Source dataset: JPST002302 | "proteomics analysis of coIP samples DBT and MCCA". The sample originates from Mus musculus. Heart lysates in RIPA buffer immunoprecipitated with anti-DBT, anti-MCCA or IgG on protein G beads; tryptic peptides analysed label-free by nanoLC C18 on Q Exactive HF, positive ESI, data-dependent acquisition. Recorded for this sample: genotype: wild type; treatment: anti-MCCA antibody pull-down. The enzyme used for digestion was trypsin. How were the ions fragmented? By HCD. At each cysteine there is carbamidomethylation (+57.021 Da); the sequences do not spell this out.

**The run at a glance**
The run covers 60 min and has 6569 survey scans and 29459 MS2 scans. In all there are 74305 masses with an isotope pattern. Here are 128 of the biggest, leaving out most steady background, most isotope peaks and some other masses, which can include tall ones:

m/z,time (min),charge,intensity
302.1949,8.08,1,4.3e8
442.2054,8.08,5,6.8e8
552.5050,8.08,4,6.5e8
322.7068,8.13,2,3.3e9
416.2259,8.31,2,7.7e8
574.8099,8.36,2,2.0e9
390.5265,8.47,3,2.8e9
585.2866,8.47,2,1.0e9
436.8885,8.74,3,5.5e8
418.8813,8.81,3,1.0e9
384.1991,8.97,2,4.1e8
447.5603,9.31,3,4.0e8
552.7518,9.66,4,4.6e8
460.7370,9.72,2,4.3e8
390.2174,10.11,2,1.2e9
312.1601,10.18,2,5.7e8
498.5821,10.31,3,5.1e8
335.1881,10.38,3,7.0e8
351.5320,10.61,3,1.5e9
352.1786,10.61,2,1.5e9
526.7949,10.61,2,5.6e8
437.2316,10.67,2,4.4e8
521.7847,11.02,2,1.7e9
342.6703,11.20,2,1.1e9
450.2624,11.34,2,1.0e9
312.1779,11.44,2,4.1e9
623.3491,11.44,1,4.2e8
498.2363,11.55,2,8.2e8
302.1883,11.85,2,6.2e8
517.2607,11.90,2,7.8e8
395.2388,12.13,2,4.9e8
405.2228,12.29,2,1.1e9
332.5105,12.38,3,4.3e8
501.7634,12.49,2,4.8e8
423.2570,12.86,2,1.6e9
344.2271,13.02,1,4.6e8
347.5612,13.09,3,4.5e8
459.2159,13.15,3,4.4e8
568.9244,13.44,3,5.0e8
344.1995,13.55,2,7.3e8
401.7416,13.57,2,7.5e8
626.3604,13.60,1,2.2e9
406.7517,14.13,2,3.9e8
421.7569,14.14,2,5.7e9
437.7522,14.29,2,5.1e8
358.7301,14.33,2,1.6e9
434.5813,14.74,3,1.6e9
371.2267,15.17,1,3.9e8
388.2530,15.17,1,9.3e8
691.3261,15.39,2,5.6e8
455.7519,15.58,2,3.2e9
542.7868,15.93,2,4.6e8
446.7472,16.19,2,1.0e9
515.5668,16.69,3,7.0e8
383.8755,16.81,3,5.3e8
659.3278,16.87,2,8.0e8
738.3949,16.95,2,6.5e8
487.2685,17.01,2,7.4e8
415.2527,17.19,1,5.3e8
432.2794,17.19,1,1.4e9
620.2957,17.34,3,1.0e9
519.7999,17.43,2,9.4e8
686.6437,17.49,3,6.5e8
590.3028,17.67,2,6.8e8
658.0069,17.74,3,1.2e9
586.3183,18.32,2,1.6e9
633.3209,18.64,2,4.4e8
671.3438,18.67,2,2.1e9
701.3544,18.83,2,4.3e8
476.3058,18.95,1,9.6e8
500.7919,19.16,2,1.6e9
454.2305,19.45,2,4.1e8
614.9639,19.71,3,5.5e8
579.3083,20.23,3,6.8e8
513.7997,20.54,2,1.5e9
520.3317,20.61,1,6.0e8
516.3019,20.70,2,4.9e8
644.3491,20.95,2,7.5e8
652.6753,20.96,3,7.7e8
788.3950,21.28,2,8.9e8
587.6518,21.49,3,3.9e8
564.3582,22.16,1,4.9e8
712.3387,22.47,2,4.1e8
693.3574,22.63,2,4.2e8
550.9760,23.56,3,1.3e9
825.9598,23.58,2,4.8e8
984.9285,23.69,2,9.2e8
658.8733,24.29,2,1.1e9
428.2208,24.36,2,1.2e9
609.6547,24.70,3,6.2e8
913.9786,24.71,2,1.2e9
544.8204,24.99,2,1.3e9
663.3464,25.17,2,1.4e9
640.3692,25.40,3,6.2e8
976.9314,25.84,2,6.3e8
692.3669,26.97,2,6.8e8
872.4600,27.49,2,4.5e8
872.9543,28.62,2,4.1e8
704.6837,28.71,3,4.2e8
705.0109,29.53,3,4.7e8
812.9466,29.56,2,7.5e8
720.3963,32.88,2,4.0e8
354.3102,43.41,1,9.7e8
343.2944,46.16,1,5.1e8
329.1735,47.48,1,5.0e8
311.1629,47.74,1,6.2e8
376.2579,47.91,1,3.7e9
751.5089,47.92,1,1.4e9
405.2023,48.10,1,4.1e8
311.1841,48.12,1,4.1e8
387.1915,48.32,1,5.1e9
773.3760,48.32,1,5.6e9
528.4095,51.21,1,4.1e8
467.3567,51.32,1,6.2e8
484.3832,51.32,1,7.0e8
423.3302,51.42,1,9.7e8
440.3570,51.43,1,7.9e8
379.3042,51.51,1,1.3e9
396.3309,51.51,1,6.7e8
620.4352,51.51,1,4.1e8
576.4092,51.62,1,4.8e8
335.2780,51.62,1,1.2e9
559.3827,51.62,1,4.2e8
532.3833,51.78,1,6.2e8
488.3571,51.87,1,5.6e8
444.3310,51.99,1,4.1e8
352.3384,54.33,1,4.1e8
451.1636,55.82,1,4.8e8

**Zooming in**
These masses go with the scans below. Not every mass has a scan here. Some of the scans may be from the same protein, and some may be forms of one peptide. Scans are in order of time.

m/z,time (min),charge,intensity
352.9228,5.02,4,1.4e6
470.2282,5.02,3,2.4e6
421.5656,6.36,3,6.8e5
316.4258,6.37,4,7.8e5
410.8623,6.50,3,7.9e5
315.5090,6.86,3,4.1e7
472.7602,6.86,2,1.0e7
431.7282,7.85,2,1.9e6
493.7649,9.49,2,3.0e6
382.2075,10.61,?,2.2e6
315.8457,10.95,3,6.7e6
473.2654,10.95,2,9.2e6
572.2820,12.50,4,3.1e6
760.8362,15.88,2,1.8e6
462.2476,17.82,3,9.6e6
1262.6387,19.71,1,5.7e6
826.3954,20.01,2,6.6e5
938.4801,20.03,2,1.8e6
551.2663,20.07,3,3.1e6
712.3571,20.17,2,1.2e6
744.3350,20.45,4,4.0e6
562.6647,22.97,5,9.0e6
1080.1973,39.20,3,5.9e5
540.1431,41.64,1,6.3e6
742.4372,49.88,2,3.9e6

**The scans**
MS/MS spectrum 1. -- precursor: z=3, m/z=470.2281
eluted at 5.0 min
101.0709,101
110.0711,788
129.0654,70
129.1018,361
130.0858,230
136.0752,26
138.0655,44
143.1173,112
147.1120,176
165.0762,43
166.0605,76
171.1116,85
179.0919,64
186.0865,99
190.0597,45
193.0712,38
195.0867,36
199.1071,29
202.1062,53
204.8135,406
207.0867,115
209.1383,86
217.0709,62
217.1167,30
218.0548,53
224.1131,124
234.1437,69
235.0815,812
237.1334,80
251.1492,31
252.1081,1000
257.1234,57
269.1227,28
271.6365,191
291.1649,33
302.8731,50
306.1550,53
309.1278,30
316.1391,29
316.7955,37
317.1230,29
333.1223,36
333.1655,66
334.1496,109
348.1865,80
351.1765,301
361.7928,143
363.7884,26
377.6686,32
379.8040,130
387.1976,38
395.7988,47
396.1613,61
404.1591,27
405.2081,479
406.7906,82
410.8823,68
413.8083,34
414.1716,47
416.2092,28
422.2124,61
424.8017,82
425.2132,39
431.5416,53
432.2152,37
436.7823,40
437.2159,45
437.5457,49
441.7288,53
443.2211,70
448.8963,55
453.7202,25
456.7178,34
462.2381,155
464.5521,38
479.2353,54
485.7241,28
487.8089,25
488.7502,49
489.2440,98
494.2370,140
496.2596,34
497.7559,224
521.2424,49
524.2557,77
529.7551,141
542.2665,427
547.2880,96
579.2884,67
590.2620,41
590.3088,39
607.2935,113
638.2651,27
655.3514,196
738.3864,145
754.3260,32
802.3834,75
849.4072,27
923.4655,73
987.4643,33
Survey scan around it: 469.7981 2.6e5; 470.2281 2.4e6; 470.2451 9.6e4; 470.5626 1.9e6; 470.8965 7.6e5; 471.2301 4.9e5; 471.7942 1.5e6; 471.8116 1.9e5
Annotated peaks: 147.1120 -> y1, 234.1437 -> y2, 291.1649 -> y3, 348.1865 -> y4, 405.2081 -> y5, 542.2665 -> y6, 271.6365 -> y6(2+), 655.3514 -> y7, 802.3834 -> y8, 987.4643 -> y10, 494.2370 -> y10(2+), 529.7551 -> y11(2+), 579.2884 -> y12(2+), 432.2152 -> y13(3+), 252.1081 -> b2, 351.1765 -> b3, 422.2124 -> b4, 479.2353 -> b5, 607.2935 -> b6, 754.3260 -> b7, 377.6686 -> b7(2+), 129.1018 -> y1-H2O, 130.0858 -> y1-NH3, 217.1167 -> y2-NH3, 387.1976 -> y5-H2O, 524.2557 -> y6-H2O, 738.3864 -> y8-CH4SO, 456.7178 -> y9-H2O(2+), 923.4655 -> y10-CH4SO, 462.2381 -> y10-CH4SO(2+), 485.7241 -> y10-NH3(2+), 497.7559 -> y11-CH4SO(2+), 521.2424 -> y11-NH3(2+), 547.2880 -> y12-CH4SO(2+), 235.0815 -> b2-NH3, 333.1655 -> b3-H2O, 334.1496 -> b3-NH3, 590.2620 -> b6-NH3, 849.4072 -> b8-H2O, 224.1131 -> a2, 448.8963 -> parent-CH4SO(3+), 464.5521 -> parent-NH3(3+), 129.0654 -> int(AG), 143.1173 -> int(VA-CO), 171.1116 -> int(VA), 186.0865 -> int(GQ), 195.0867 -> int(HG), 209.1383 -> int(HV-CO), 237.1334 -> int(HV), 251.1492 -> int(LH), 257.1234 -> int(AGQ), 309.1278 -> int(HGGG), 333.1223 -> int(GQM[Oxidation]), 404.1591 -> int(AGQM[Oxidation]), 101.0709 -> Imm-Q, 110.0711 -> Imm-H
Candidates, best first:
- NHVAGQM[Oxidation]LHGGGSK [very strong, 99%]
Source protein: Carnitine O-acetyltransferase (Crat, P47934)

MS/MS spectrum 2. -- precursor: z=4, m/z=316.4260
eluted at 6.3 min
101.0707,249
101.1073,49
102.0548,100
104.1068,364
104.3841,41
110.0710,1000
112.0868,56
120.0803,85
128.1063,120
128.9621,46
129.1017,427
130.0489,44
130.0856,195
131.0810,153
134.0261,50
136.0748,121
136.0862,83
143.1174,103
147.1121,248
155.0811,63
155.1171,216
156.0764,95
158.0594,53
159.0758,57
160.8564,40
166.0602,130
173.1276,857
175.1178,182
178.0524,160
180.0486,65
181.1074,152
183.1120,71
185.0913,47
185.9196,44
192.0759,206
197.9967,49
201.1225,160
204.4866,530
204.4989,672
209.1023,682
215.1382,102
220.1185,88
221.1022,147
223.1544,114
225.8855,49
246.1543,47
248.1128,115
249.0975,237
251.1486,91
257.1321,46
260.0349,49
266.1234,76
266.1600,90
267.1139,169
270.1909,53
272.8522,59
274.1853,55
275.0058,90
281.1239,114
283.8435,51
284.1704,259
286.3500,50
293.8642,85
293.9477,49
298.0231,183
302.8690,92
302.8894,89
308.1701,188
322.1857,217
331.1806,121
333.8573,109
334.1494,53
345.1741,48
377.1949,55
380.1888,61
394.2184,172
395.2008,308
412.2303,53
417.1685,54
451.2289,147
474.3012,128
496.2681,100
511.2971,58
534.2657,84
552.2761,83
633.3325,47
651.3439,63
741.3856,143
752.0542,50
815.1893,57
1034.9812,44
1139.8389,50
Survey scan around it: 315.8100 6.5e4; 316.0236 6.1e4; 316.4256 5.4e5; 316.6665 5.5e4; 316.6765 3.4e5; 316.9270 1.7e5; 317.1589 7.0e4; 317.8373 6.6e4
Annotated peaks: 147.1121 -> y1, 284.1704 -> y2, 412.2303 -> y3, 511.2971 -> y4, 741.3856 -> y6, 496.2681 -> y8(2+), 331.1806 -> y8(3+), 201.1225 -> b2, 651.3439 -> b6, 129.1017 -> y1-H2O, 130.0856 -> y1-NH3, 266.1600 -> y2-H2O, 394.2184 -> y3-H2O, 395.2008 -> y3-NH3, 183.1120 -> b2-H2O, 633.3325 -> b6-H2O, 173.1276 -> a2, 308.1701 -> int(VAH), 322.1857 -> int(AHI), 380.1888 -> int(HIQ[Deamidated]), 451.2289 -> int(AHIQ[Deamidated]), 101.0707 -> Imm-Q, 101.1073 -> Imm-K, 110.0710 -> Imm-H
Candidates, best first:
- TVAHIQ[Deamidated]TVQHK [very strong, 99%]
Source protein: Long-chain specific acyl-CoA dehydrogenase, mitochondrial (Acadl, P51174)

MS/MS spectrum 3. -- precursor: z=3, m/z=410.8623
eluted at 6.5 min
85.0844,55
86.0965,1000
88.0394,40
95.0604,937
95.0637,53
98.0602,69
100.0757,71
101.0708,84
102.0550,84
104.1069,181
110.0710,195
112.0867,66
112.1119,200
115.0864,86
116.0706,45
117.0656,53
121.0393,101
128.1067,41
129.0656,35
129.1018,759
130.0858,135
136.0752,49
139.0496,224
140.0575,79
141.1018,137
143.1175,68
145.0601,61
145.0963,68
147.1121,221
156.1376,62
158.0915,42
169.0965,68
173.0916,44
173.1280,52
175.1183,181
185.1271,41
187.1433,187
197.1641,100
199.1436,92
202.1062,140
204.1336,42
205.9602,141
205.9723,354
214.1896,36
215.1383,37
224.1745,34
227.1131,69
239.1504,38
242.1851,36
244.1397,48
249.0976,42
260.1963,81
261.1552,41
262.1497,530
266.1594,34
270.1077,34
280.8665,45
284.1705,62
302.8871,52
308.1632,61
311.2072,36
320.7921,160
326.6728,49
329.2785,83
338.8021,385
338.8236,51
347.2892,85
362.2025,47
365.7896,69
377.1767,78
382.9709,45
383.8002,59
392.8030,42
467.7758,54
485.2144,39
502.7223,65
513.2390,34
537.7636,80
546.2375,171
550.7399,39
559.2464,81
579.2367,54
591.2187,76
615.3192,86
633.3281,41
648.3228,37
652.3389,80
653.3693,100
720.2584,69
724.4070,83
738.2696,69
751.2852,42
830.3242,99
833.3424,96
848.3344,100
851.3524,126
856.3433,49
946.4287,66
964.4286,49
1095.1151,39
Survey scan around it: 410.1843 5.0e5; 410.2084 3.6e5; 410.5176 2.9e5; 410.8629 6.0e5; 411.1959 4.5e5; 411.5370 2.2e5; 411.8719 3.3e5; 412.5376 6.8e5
Annotated peaks: 175.1183 -> y1, 262.1497 -> y2, 377.1767 -> y3, 579.2367 -> y5, 751.2852 -> y7, 848.3344 -> y8, 502.7223 -> y9(2+), 546.2375 -> y10(2+), 652.3389 -> b6, 326.6728 -> b6(2+), 485.2144 -> b9(2+), 158.0915 -> y1-NH3, 244.1397 -> y2-H2O, 830.3242 -> y8-H2O, 112.1119 -> a1, 199.1436 -> a2, 270.1077 -> int(PGD), 86.0965 -> Imm-L/I, 88.0394 -> Imm-D, 112.0867 -> Imm-R-NH3
Candidates, best first:
- [Delta:H(2)C(2)]-ISRPGDSDDSR [moderate, 80%]
Source protein: Heterogeneous nuclear ribonucleoprotein L (Hnrnpl, Q8R081), if the peptide is right

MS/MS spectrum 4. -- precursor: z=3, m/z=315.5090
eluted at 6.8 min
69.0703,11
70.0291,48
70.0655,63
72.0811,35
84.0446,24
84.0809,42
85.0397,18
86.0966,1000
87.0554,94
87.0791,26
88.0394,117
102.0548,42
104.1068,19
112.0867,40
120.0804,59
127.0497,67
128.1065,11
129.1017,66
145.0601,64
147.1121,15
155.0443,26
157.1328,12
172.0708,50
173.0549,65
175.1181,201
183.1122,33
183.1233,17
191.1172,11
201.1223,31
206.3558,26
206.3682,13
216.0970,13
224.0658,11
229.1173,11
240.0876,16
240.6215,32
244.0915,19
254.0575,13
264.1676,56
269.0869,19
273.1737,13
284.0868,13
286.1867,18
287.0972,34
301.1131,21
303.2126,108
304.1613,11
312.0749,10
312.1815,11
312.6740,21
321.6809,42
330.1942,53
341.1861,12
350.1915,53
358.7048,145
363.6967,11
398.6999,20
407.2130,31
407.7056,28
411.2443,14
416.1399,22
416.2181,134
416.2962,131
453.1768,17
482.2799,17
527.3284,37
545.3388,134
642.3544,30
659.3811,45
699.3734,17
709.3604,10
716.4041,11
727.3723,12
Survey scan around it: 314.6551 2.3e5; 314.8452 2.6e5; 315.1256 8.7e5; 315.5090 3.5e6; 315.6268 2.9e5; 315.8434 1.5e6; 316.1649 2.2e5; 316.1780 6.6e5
Annotated peaks: 175.1181 -> y1, 303.2126 -> y2, 416.2962 -> y3, 545.3388 -> y4, 273.1737 -> y4(2+), 659.3811 -> y5, 330.1942 -> y5(2+), 716.4041 -> y6, 358.7048 -> y6(2+), 416.2181 -> y7(2+), 229.1173 -> b2, 286.1867 -> y2-NH3, 527.3284 -> y4-H2O, 264.1676 -> y4-H2O(2+), 642.3544 -> y5-NH3, 321.6809 -> y5-NH3(2+), 699.3734 -> y6-NH3, 350.1915 -> y6-NH3(2+), 407.2130 -> y7-H2O(2+), 407.7056 -> y7-NH3(2+), 201.1223 -> a2, 145.0601 -> int(DG-CO), 172.0708 -> int(GN), 173.0549 -> int(DG), 216.0970 -> int(NE-CO), 244.0915 -> int(NE), 287.0972 -> int(DGN), 301.1131 -> int(GNE), 416.1399 -> int(DGNE), 84.0446 -> Imm-E-H2O, 84.0809 -> Imm-K-NH3, 86.0966 -> Imm-L/I, 87.0554 -> Imm-N, 88.0394 -> Imm-D, 102.0548 -> Imm-E, 112.0867 -> Imm-R-NH3
Candidates, best first:
- LDGNEIKR [very strong, 99%]
Source protein: Fibromodulin (Fmod, P50608)

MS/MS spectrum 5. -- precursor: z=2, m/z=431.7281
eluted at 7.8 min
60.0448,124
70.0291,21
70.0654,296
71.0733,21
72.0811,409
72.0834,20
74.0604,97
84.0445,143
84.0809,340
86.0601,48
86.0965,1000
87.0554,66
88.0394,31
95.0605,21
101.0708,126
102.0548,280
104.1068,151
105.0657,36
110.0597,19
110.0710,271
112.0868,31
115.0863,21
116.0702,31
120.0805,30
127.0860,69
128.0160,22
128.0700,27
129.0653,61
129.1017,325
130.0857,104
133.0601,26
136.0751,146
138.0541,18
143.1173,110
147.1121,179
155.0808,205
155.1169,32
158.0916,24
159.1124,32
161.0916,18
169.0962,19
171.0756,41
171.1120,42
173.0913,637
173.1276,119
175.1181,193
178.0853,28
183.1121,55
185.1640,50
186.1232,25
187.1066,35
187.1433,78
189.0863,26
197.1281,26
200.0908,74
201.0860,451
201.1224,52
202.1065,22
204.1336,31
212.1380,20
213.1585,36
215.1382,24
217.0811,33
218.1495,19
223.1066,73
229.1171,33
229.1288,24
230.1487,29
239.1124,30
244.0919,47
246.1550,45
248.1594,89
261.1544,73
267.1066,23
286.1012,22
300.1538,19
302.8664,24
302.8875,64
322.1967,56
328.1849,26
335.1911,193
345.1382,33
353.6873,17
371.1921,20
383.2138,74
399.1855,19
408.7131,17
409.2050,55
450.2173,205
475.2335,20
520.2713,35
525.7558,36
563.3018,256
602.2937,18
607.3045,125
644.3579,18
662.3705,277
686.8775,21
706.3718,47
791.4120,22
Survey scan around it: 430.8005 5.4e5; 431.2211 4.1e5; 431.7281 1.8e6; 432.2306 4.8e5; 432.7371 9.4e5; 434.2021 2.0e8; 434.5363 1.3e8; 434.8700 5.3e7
Annotated peaks: 147.1121 -> y1, 248.1594 -> y2, 335.1911 -> y3, 450.2173 -> y4, 563.3018 -> y5, 662.3705 -> y6, 791.4120 -> y7, 201.0860 -> b2, 300.1538 -> b3, 129.1017 -> y1-H2O, 130.0857 -> y1-NH3, 230.1487 -> y2-H2O, 644.3579 -> y6-H2O, 173.0913 -> a2, 161.0916 -> int(ST-CO), 171.0756 -> int(ST-H2O), 185.1640 -> int(VL-CO), 189.0863 -> int(ST), 201.1224 -> int(EV-CO), 213.1585 -> int(VL), 229.1171 -> int(EV), 328.1849 -> int(VLD), 60.0448 -> Imm-S, 72.0811 -> Imm-V, 74.0604 -> Imm-T, 84.0445 -> Imm-E-H2O, 84.0809 -> Imm-K-NH3, 86.0965 -> Imm-L/I, 88.0394 -> Imm-D, 102.0548 -> Imm-E
Candidates, best first:
- AEVLDSTK [very strong, 99%]
Source protein: Cytochrome b-c1 complex subunit Rieske, mitochondrial (Uqcrfs1, Q9CR68)

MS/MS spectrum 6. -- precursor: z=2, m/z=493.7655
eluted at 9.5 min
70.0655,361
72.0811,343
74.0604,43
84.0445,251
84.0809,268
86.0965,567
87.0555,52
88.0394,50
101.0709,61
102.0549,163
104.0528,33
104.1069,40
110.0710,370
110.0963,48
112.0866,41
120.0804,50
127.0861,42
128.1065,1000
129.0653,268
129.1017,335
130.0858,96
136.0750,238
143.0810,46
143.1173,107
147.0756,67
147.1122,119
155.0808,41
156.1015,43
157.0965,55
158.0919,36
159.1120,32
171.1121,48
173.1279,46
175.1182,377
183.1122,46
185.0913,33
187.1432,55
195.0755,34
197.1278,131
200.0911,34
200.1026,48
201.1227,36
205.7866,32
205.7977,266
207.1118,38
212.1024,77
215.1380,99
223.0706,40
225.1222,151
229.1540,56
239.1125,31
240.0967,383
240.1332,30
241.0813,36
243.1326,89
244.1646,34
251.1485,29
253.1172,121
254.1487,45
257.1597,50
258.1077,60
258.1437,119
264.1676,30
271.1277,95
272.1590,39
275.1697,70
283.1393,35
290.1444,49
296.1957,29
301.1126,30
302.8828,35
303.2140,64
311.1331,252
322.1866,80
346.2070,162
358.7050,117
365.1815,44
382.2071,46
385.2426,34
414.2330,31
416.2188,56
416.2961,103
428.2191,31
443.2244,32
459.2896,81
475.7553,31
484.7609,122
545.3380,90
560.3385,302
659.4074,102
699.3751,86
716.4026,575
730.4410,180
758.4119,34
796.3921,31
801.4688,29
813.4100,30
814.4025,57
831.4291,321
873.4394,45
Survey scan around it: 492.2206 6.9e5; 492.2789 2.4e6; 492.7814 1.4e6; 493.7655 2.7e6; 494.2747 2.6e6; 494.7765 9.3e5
Against scan 4, the neutral mass is about 42.01 Da heavier. The peaks in common include that scan's y1, y2, y3, y4, y6, y6(2+) and y7(2+). Shifted by that mass: scan 4's b2 to 271.1277.
Annotated peaks: 175.1182 -> y1, 303.2140 -> y2, 416.2961 -> y3, 545.3380 -> y4, 716.4026 -> y6, 358.7050 -> y6(2+), 831.4291 -> y7, 416.2188 -> y7(2+), 156.1015 -> b1, 271.1277 -> b2, 158.0919 -> y1-NH3, 264.1676 -> y4-H2O(2+), 699.3751 -> y6-NH3, 814.4025 -> y7-NH3, 253.1172 -> b2-H2O, 128.1065 -> a1, 243.1326 -> a2, 484.7609 -> parent-H2O(2+), 301.1126 -> int(GNE), 84.0445 -> Imm-E-H2O, 84.0809 -> Imm-K-NH3, 86.0965 -> Imm-L/I, 87.0555 -> Imm-N, 88.0394 -> Imm-D, 102.0549 -> Imm-E, 112.0866 -> Imm-R-NH3
Candidates, best first:
- [Acetyl]-LDGNEIKR [moderate, 80%]
Source protein: Fibromodulin (Fmod, P50608), if the peptide is right

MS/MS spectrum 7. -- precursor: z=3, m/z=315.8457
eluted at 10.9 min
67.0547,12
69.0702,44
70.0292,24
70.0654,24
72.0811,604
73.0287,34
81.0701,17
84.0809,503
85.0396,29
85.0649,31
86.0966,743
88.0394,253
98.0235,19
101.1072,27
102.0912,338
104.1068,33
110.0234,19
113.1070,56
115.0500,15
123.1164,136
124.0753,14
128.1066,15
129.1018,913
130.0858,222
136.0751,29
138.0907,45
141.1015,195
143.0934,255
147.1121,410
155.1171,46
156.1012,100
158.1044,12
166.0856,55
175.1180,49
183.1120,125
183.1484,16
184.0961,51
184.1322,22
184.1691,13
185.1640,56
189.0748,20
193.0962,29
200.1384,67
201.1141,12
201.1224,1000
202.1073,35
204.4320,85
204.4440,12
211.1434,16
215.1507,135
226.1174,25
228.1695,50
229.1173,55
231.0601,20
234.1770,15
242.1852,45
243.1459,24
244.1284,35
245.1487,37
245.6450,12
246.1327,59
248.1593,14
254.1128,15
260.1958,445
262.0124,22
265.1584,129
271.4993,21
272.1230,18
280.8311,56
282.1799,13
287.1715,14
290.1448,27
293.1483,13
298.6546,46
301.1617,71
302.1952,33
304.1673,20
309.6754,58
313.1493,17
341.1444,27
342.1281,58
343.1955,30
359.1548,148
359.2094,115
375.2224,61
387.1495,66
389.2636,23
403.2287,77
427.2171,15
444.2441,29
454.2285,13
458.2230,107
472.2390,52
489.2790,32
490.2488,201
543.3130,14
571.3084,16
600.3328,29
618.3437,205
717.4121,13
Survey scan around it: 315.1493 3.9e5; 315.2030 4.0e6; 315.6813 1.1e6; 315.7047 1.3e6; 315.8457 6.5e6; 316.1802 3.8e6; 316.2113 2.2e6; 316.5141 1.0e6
Annotated peaks: 147.1121 -> y1, 260.1958 -> y2, 375.2224 -> y3, 490.2488 -> y4, 618.3437 -> y5, 309.6754 -> y5(2+), 717.4121 -> y6, 359.2094 -> y6(2+), 229.1173 -> b2, 571.3084 -> b5, 129.1018 -> y1-H2O, 130.0858 -> y1-NH3, 242.1852 -> y2-H2O, 472.2390 -> y4-H2O, 600.3328 -> y5-H2O, 301.1617 -> y5-NH3(2+), 88.0394 -> a1, 201.1224 -> a2, 543.3130 -> a5, 228.1695 -> int(VK), 231.0601 -> int(DD), 244.1284 -> int(KD), 343.1955 -> int(VKD), 359.1548 -> int(KDD), 458.2230 -> int(VKDD), 72.0811 -> Imm-V, 84.0809 -> Imm-K-NH3, 86.0966 -> Imm-L/I, 101.1072 -> Imm-K
Candidates, best first:
- DLVKDDIK [very strong, 99%]
Source protein: Pyruvate dehydrogenase protein X component, mitochondrial (Pdhx, Q8BKZ9)

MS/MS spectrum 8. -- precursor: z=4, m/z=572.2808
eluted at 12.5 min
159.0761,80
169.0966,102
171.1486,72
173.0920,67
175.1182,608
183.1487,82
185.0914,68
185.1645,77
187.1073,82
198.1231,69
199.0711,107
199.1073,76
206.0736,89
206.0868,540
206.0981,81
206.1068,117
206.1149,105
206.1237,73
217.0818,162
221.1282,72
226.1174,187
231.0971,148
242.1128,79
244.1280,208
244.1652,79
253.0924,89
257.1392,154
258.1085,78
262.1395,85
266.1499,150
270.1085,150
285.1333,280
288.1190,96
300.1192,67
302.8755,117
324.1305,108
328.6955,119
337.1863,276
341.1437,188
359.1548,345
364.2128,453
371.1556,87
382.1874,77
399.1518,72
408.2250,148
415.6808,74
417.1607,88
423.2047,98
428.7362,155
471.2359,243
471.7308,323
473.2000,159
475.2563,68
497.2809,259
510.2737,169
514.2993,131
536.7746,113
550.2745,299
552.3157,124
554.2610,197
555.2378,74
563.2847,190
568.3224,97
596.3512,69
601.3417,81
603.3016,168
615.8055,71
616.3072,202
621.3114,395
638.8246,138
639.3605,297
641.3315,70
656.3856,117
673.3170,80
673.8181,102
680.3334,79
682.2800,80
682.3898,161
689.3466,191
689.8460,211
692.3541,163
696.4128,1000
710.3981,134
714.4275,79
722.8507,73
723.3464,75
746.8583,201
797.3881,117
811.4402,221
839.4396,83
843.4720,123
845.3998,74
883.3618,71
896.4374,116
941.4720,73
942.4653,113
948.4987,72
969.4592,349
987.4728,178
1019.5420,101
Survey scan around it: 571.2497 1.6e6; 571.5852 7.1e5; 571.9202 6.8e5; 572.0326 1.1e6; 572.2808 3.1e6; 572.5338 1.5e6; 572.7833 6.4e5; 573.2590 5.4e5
Annotated peaks: -
Candidates, best first: unassigned

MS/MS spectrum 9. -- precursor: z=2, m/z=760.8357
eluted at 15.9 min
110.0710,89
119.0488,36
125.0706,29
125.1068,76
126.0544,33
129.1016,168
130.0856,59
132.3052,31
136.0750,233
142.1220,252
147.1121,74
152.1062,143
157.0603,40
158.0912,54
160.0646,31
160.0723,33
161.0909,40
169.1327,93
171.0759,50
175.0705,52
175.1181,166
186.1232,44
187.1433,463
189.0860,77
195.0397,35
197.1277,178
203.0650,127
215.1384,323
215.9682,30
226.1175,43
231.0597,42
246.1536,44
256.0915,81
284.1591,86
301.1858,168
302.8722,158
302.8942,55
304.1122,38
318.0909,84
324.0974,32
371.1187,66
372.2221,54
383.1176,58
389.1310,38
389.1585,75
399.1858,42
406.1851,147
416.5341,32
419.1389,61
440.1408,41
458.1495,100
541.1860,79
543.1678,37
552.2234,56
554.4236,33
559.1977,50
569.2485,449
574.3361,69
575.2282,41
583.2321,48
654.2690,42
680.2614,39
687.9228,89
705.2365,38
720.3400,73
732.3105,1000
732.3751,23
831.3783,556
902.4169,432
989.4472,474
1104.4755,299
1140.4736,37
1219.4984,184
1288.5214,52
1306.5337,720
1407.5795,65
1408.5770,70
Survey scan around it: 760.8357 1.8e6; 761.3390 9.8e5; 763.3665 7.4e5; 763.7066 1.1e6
Annotated peaks: 175.1181 -> y1, 246.1536 -> y2, 406.1851 -> y3, 569.2485 -> y4, 732.3105 -> y5, 831.3783 -> y6, 902.4169 -> y7, 989.4472 -> y8, 1104.4755 -> y9, 1219.4984 -> y10, 1306.5337 -> y11, 1407.5795 -> y12, 215.1384 -> b2, 158.0912 -> y1-NH3, 389.1585 -> y3-NH3, 552.2234 -> y4-NH3, 1288.5214 -> y11-H2O, 197.1277 -> b2-H2O, 284.1591 -> b3-H2O, 399.1858 -> b4-H2O, 187.1433 -> a2, 161.0909 -> int(TS-CO), 171.0759 -> int(TS-H2O), 175.0705 -> int(SD-CO), 189.0860 -> int(TS), 203.0650 -> int(SD), 231.0597 -> int(DD), 304.1122 -> int(TSD), 318.0909 -> int(SDD), 324.0974 -> int(YC), 389.1310 -> int(DDSA), 419.1389 -> int(TSDD), 136.0750 -> Imm-Y, 1408.5770 -> y12+i
Candidates, best first:
- LTSDDSAVYYCAR [very strong, 99%]
Source protein: a variant or close relative of Igh protein (Igh-VJ558, Q99KA4)

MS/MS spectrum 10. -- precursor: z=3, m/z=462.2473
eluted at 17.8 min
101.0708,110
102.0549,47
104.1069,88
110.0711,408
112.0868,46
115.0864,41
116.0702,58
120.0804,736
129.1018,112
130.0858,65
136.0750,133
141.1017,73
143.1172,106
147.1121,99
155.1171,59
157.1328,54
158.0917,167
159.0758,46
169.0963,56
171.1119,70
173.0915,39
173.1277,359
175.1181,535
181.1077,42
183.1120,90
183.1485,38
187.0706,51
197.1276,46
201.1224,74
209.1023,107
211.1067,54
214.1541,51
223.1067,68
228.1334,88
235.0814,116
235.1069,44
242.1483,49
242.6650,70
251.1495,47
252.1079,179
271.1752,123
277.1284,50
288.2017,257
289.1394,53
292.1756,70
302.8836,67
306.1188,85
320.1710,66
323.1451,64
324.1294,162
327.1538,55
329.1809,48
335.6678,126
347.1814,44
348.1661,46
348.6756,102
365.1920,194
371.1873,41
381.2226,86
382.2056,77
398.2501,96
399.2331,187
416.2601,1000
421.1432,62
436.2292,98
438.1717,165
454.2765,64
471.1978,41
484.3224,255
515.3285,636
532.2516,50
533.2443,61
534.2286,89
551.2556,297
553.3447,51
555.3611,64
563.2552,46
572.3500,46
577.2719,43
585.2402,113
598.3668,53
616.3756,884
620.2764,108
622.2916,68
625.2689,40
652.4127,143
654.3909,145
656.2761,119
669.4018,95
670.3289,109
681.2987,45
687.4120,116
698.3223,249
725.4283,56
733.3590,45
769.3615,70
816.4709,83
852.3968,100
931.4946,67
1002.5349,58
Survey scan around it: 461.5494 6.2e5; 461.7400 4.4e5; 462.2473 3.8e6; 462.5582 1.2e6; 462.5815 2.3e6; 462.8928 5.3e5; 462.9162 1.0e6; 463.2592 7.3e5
Annotated peaks: 175.1181 -> y1, 288.2017 -> y2, 416.2601 -> y3, 515.3285 -> y4, 616.3756 -> y5, 687.4120 -> y6, 228.1334 -> b2, 365.1920 -> b3, 436.2292 -> b4, 551.2556 -> b5, 698.3223 -> b6, 769.3615 -> b7, 158.0917 -> y1-NH3, 271.1752 -> y2-NH3, 398.2501 -> y3-H2O, 399.2331 -> y3-NH3, 598.3668 -> y5-H2O, 669.4018 -> y6-H2O, 816.4709 -> y7-H2O, 931.4946 -> y8-H2O, 1002.5349 -> y9-H2O, 211.1067 -> b2-NH3, 347.1814 -> b3-H2O, 348.1661 -> b3-NH3, 533.2443 -> b5-H2O, 534.2286 -> b5-NH3, 681.2987 -> b6-NH3, 852.3968 -> b8-H2O, 670.3289 -> a6, 159.0758 -> int(AD-CO), 173.0915 -> int(AT), 173.1277 -> int(TV-CO), 181.1077 -> int(HA-CO), 183.1120 -> int(TV-H2O), 187.0706 -> int(AD), 201.1224 -> int(TV), 209.1023 -> int(HA), 214.1541 -> int(QL-CO), 242.1483 -> int(QL), 252.1079 -> int(NH), 323.1451 -> int(NHA), 324.1294 -> int(HAD), 329.1809 -> int(TVQ), 438.1717 -> int(NHAD), 471.1978 -> int(HADF), 101.0708 -> Imm-Q, 110.0711 -> Imm-H, 112.0868 -> Imm-R-NH3, 120.0804 -> Imm-F
Candidates, best first:
- INHADFATVQLR [very strong, 99%]
Source protein: Laminin subunit alpha-2 (Lama2, Q60675)

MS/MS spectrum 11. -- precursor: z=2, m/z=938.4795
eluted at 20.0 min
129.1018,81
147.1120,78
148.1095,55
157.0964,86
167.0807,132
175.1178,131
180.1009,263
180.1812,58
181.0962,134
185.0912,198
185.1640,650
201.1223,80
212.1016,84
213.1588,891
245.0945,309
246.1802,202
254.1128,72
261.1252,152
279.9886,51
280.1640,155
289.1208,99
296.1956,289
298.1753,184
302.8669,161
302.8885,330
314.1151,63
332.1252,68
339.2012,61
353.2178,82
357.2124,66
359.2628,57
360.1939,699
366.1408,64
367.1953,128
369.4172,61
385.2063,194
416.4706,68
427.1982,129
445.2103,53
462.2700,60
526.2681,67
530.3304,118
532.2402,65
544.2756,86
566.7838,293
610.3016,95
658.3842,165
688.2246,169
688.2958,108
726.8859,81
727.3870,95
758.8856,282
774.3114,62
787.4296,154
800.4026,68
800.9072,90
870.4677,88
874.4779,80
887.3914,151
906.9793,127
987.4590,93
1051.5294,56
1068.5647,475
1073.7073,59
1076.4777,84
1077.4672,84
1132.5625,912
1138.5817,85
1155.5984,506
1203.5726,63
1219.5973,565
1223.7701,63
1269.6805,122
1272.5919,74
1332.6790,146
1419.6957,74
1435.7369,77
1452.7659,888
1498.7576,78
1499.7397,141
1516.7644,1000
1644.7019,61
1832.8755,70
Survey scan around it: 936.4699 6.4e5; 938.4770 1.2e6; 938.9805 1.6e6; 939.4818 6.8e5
Annotated peaks: 147.1120 -> y1, 246.1802 -> y2, 359.2628 -> y3, 530.3304 -> y5, 658.3842 -> y6, 787.4296 -> y7, 1132.5625 -> y10, 566.7838 -> y10(2+), 1219.5973 -> y11, 610.3016 -> y11(2+), 1332.6790 -> y12, 1419.6957 -> y13, 1516.7644 -> y14, 758.8856 -> y14(2+), 213.1588 -> b2, 360.1939 -> b3, 544.2756 -> b5, 129.1018 -> y1-H2O, 870.4677 -> y8-CH4SO, 1068.5647 -> y10-CH4SO, 1155.5984 -> y11-CH4SO, 1452.7659 -> y14-CH4SO, 1498.7576 -> y14-H2O, 1499.7397 -> y14-NH3, 726.8859 -> y14-CH4SO(2+), 296.1956 -> b3-CH4SO, 526.2681 -> b5-H2O, 185.1640 -> a2, 157.0964 -> int(PS-CO), 167.0807 -> int(PS-H2O), 185.0912 -> int(PS), 201.1223 -> int(SL), 245.0945 -> int(M[Oxidation]P), 261.1252 -> int(LM[Oxidation]), 280.1640 -> int(PSL-H2O), 298.1753 -> int(PSL), 314.1151 -> int(M[Oxidation]PS-H2O), 332.1252 -> int(M[Oxidation]PS), 385.2063 -> int(PSLS), 445.2103 -> int(LM[Oxidation]PS), 727.3870 -> y14-CH4SO(2+)+i
Candidates, best first:
- VLM[Oxidation]PSLSPTM[Oxidation]EQGNIVK [very strong, 99%]
Source protein: Pyruvate dehydrogenase protein X component, mitochondrial (Pdhx, Q8BKZ9)

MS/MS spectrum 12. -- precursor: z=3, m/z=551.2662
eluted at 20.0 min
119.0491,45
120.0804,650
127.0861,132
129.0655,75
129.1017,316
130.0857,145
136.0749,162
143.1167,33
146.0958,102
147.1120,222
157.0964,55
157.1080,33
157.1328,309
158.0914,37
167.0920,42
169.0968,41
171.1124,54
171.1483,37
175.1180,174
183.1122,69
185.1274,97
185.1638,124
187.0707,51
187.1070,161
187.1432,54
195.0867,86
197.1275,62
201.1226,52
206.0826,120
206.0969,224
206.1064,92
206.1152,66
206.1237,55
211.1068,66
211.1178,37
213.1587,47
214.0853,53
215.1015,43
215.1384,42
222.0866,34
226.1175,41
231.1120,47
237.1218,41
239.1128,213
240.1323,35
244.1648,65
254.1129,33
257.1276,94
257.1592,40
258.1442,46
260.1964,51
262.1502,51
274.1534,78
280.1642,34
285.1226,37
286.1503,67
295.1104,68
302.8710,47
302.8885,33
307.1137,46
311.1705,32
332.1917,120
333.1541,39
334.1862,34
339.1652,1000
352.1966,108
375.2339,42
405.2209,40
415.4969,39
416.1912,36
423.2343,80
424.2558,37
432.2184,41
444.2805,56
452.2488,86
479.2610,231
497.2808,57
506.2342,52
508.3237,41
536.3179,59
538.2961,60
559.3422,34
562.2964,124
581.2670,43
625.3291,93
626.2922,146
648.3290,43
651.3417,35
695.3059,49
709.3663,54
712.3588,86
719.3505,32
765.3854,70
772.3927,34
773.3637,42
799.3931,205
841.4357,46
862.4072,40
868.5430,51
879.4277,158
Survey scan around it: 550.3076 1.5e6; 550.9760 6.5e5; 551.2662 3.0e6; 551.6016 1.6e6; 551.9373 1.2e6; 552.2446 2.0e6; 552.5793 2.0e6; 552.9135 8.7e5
Annotated peaks: 147.1120 -> y1, 332.1917 -> y3, 479.2610 -> y4, 240.1323 -> y4(2+), 626.2922 -> y5, 773.3637 -> y6, 185.1274 -> b2, 423.2343 -> b4, 536.3179 -> b5, 651.3417 -> b6, 765.3854 -> b7, 879.4277 -> b8, 129.1017 -> y1-H2O, 130.0857 -> y1-NH3, 257.1592 -> y2-H2O, 258.1442 -> y2-NH3, 562.2964 -> y5-CH4SO, 709.3663 -> y6-CH4SO, 405.2209 -> b4-H2O, 862.4072 -> b8-NH3, 157.1328 -> a2, 508.3237 -> a5, 333.1541 -> int(FGQ), 334.1862 -> int(ITH-H2O), 352.1966 -> int(ITH), 120.0804 -> Imm-F
Candidates, best first:
- AITHLN[Deamidated]NNFM[Oxidation]FGQK [strong, 85%]
- AITHLNN[Deamidated]NFM[Oxidation]FGQK [very weak, 10%]
These differ only in where the modification sits.
Source protein: Heterogeneous nuclear ribonucleoprotein L (Hnrnpl, Q8R081)

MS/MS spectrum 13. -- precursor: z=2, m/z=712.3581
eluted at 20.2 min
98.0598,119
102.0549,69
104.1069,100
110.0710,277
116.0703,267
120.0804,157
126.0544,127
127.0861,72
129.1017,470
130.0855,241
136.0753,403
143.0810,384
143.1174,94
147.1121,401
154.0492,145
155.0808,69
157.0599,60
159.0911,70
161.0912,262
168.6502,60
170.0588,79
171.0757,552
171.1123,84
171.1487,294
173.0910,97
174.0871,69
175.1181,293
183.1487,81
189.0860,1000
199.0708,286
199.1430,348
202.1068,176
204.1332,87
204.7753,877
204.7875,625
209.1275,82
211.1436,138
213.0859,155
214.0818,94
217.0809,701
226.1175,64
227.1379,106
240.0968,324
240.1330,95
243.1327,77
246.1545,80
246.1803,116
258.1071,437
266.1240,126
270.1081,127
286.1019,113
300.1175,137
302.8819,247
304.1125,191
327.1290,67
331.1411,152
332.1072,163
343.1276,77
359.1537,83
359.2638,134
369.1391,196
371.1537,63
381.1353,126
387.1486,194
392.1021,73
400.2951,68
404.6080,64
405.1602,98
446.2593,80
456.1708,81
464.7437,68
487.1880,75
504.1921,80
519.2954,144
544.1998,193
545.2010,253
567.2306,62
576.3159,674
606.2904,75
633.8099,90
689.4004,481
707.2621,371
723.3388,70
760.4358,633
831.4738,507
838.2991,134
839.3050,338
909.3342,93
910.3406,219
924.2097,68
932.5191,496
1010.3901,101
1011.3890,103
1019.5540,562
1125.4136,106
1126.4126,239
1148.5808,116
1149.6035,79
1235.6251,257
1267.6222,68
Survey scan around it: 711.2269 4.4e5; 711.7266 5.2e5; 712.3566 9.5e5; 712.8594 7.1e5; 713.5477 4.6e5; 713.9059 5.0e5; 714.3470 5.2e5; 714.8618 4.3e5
Annotated peaks: 147.1121 -> y1, 246.1803 -> y2, 359.2638 -> y3, 519.2954 -> y4, 576.3159 -> y5, 689.4004 -> y6, 760.4358 -> y7, 831.4738 -> y8, 932.5191 -> y9, 1019.5540 -> y10, 1235.6251 -> y12, 189.0860 -> b2, 405.1602 -> b4, 129.1017 -> y1-H2O, 130.0855 -> y1-NH3, 171.0757 -> b2-H2O, 258.1071 -> b3-H2O, 387.1486 -> b4-H2O, 161.0912 -> a2, 286.1019 -> int(SES-H2O), 304.1125 -> int(SES), 331.1411 -> int(LGC), 102.0549 -> Imm-E
Candidates, best first:
- STSESTAALGCLVK [very strong, 99%]
Source protein: Anti-lox-1 15C4 heavy chain (A0A097PUG1)

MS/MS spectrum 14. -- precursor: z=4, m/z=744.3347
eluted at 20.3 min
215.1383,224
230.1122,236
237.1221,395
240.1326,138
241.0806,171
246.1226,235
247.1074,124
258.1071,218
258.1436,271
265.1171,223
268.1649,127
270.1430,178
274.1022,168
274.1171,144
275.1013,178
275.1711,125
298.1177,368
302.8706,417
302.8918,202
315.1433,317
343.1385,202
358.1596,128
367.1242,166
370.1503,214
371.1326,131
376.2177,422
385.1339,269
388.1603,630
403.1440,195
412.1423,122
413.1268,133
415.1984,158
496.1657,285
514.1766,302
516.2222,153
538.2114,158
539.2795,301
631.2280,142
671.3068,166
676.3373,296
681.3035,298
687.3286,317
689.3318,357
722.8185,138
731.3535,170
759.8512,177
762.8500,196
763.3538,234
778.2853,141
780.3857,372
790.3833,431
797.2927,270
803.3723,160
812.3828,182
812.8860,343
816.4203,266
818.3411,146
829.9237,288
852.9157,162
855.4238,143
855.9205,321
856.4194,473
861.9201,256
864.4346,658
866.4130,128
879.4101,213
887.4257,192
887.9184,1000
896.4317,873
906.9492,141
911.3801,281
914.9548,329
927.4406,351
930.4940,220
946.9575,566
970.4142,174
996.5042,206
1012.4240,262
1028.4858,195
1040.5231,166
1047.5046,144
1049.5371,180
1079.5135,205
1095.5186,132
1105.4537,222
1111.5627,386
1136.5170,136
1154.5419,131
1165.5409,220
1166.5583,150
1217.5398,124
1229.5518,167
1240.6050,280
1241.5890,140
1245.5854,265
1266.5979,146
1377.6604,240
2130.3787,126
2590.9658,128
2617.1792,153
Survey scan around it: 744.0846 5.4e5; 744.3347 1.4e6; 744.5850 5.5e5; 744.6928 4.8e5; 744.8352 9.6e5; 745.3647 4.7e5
Annotated peaks: 275.1711 -> y2, 376.2177 -> y3, 539.2795 -> y4, 270.1430 -> y4(2+), 676.3373 -> y5, 790.3833 -> y6, 927.4406 -> y7, 1040.5231 -> y8, 1111.5627 -> y9, 1240.6050 -> y10, 1377.6604 -> y11, 689.3318 -> y11(2+), 762.8500 -> y12(2+), 812.3828 -> y13(2+), 258.1436 -> y2-NH3, 780.3857 -> y13-CH4SO(2+), 803.3723 -> y13-H2O(2+), 970.4142 -> y16-H2O(2+), 763.3538 -> y12(2+)+i, 812.8860 -> y13(2+)+i
Candidates, best first:
- RWQEGNVFSCSVM[Oxidation]HEALHNHYTQK [strong, 90%]
Source protein: Anti-lox-1 15C4 heavy chain (A0A097PUG1)

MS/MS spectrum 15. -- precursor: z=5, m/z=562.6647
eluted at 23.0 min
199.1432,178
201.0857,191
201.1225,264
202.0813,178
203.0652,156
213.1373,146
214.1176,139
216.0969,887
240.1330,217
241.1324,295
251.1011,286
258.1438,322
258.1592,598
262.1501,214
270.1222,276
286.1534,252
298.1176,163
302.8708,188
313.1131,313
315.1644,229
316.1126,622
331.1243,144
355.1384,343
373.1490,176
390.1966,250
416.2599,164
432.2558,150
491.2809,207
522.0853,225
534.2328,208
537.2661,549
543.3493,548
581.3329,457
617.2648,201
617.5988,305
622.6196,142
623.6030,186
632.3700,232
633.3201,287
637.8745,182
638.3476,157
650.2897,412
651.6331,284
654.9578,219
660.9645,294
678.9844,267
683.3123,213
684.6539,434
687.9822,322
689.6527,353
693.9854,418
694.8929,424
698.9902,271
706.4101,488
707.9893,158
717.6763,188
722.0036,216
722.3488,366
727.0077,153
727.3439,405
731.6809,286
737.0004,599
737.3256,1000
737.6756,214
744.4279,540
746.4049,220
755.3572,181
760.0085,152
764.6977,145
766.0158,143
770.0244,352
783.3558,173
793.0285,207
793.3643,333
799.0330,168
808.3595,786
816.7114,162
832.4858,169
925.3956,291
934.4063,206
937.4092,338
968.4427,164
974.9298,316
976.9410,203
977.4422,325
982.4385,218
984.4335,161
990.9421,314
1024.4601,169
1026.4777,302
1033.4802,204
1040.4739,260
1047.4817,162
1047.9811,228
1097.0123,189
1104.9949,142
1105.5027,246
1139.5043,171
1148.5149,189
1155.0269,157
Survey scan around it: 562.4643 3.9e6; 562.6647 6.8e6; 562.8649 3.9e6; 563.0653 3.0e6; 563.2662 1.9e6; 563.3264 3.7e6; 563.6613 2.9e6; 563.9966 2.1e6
Annotated peaks: -
Candidates, best first: unidentified

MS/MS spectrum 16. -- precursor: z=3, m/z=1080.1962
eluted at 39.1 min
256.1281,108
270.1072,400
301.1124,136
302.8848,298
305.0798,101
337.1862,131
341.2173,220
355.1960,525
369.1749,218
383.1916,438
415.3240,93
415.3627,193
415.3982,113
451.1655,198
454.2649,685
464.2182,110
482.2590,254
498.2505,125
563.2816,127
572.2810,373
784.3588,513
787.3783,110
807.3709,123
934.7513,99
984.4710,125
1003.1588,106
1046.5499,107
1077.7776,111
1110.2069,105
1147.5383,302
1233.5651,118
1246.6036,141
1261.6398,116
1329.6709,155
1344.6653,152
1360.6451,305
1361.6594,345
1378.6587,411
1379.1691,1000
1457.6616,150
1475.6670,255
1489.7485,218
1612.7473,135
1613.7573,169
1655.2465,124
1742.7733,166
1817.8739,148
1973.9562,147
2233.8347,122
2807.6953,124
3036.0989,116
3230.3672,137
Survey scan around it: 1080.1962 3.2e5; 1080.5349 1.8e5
Annotated peaks: 572.2810 -> y4, 784.3588 -> y6, 984.4710 -> y8, 1147.5383 -> y9, 1246.6036 -> y10, 1475.6670 -> y12, 1612.7473 -> y13, 1378.6587 -> y23(2+), 369.1749 -> b4, 482.2590 -> b5, 1457.6616 -> y12-H2O, 1973.9562 -> b18-H2O, 454.2649 -> a5, 256.1281 -> int(PSA), 270.1072 -> int(PDG), 355.1960 -> int(GLPS), 383.1916 -> int(PDGL), 498.2505 -> int(PSALE), 1379.1691 -> y23(2+)+i, 1613.7573 -> y13+i
Candidates, best first:
- VPDGLPSALEQLYLEHNN[Deamidated]VYTVPDSYFR via the M+1 peak [moderate, 80%]
- VPDGLPSALEQ[Deamidated]LYLEHNNVYTVPDSYFR via the M+1 peak [very weak, 5%]
Source protein: Fibromodulin (Fmod, P50608)

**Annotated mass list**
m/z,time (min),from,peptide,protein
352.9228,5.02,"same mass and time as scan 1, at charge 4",NHVAGQM[Oxidation]LHGGGSK,Crat
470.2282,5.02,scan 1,NHVAGQM[Oxidation]LHGGGSK,Crat
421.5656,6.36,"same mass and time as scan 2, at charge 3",TVAHIQ[Deamidated]TVQHK,Acadl
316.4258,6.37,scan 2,TVAHIQ[Deamidated]TVQHK,Acadl
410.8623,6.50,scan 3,[Delta:H(2)C(2)]-ISRPGDSDDSR (uncertain),"Hnrnpl, if the peptide is right"
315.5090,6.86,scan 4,LDGNEIKR,Fmod
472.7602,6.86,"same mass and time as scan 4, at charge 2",LDGNEIKR,Fmod
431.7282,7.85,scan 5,AEVLDSTK,Uqcrfs1
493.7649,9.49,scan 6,[Acetyl]-LDGNEIKR (uncertain),"Fmod, if the peptide is right"
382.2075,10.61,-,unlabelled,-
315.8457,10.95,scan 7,DLVKDDIK,Pdhx
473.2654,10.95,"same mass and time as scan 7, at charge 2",DLVKDDIK,Pdhx
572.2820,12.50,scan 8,unlabelled,-
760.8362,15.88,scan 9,LTSDDSAVYYCAR,a variant or close relative of Igh-VJ558
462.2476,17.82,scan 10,INHADFATVQLR,Lama2
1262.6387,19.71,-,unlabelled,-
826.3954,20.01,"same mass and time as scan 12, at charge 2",AITHLN[Deamidated]NNFM[Oxidation]FGQK (site uncertain),Hnrnpl
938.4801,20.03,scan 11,VLM[Oxidation]PSLSPTM[Oxidation]EQGNIVK,Pdhx
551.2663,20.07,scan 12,AITHLN[Deamidated]NNFM[Oxidation]FGQK (site uncertain),Hnrnpl
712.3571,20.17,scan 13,STSESTAALGCLVK,Anti-lox-1 15C4 heavy chain (A0A097PUG1)
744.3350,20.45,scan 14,RWQEGNVFSCSVM[Oxidation]HEALHNHYTQK,Anti-lox-1 15C4 heavy chain (A0A097PUG1)
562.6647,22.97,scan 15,unlabelled,-
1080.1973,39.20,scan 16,VPDGLPSALEQLYLEHNN[Deamidated]VYTVPDSYFR via the M+1 peak (uncertain),Fmod
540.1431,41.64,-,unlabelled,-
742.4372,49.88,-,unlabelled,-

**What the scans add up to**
- Scans 4 and 16: 2 peptides of Fibromodulin (Fmod, P50608). These scans cover residues 238-265 and 350-357 of its 376 residues. Scan 6 may belong here too.
- Scans 7 and 11: 2 peptides of Pyruvate dehydrogenase protein X component, mitochondrial (Pdhx, Q8BKZ9). These scans cover residues 59-75 and 318-325 of its 501 residues.
- Scans 13 and 14: 2 peptides of Anti-lox-1 15C4 heavy chain (A0A097PUG1). These scans cover residues 156-169 and 435-458 of its 468 residues.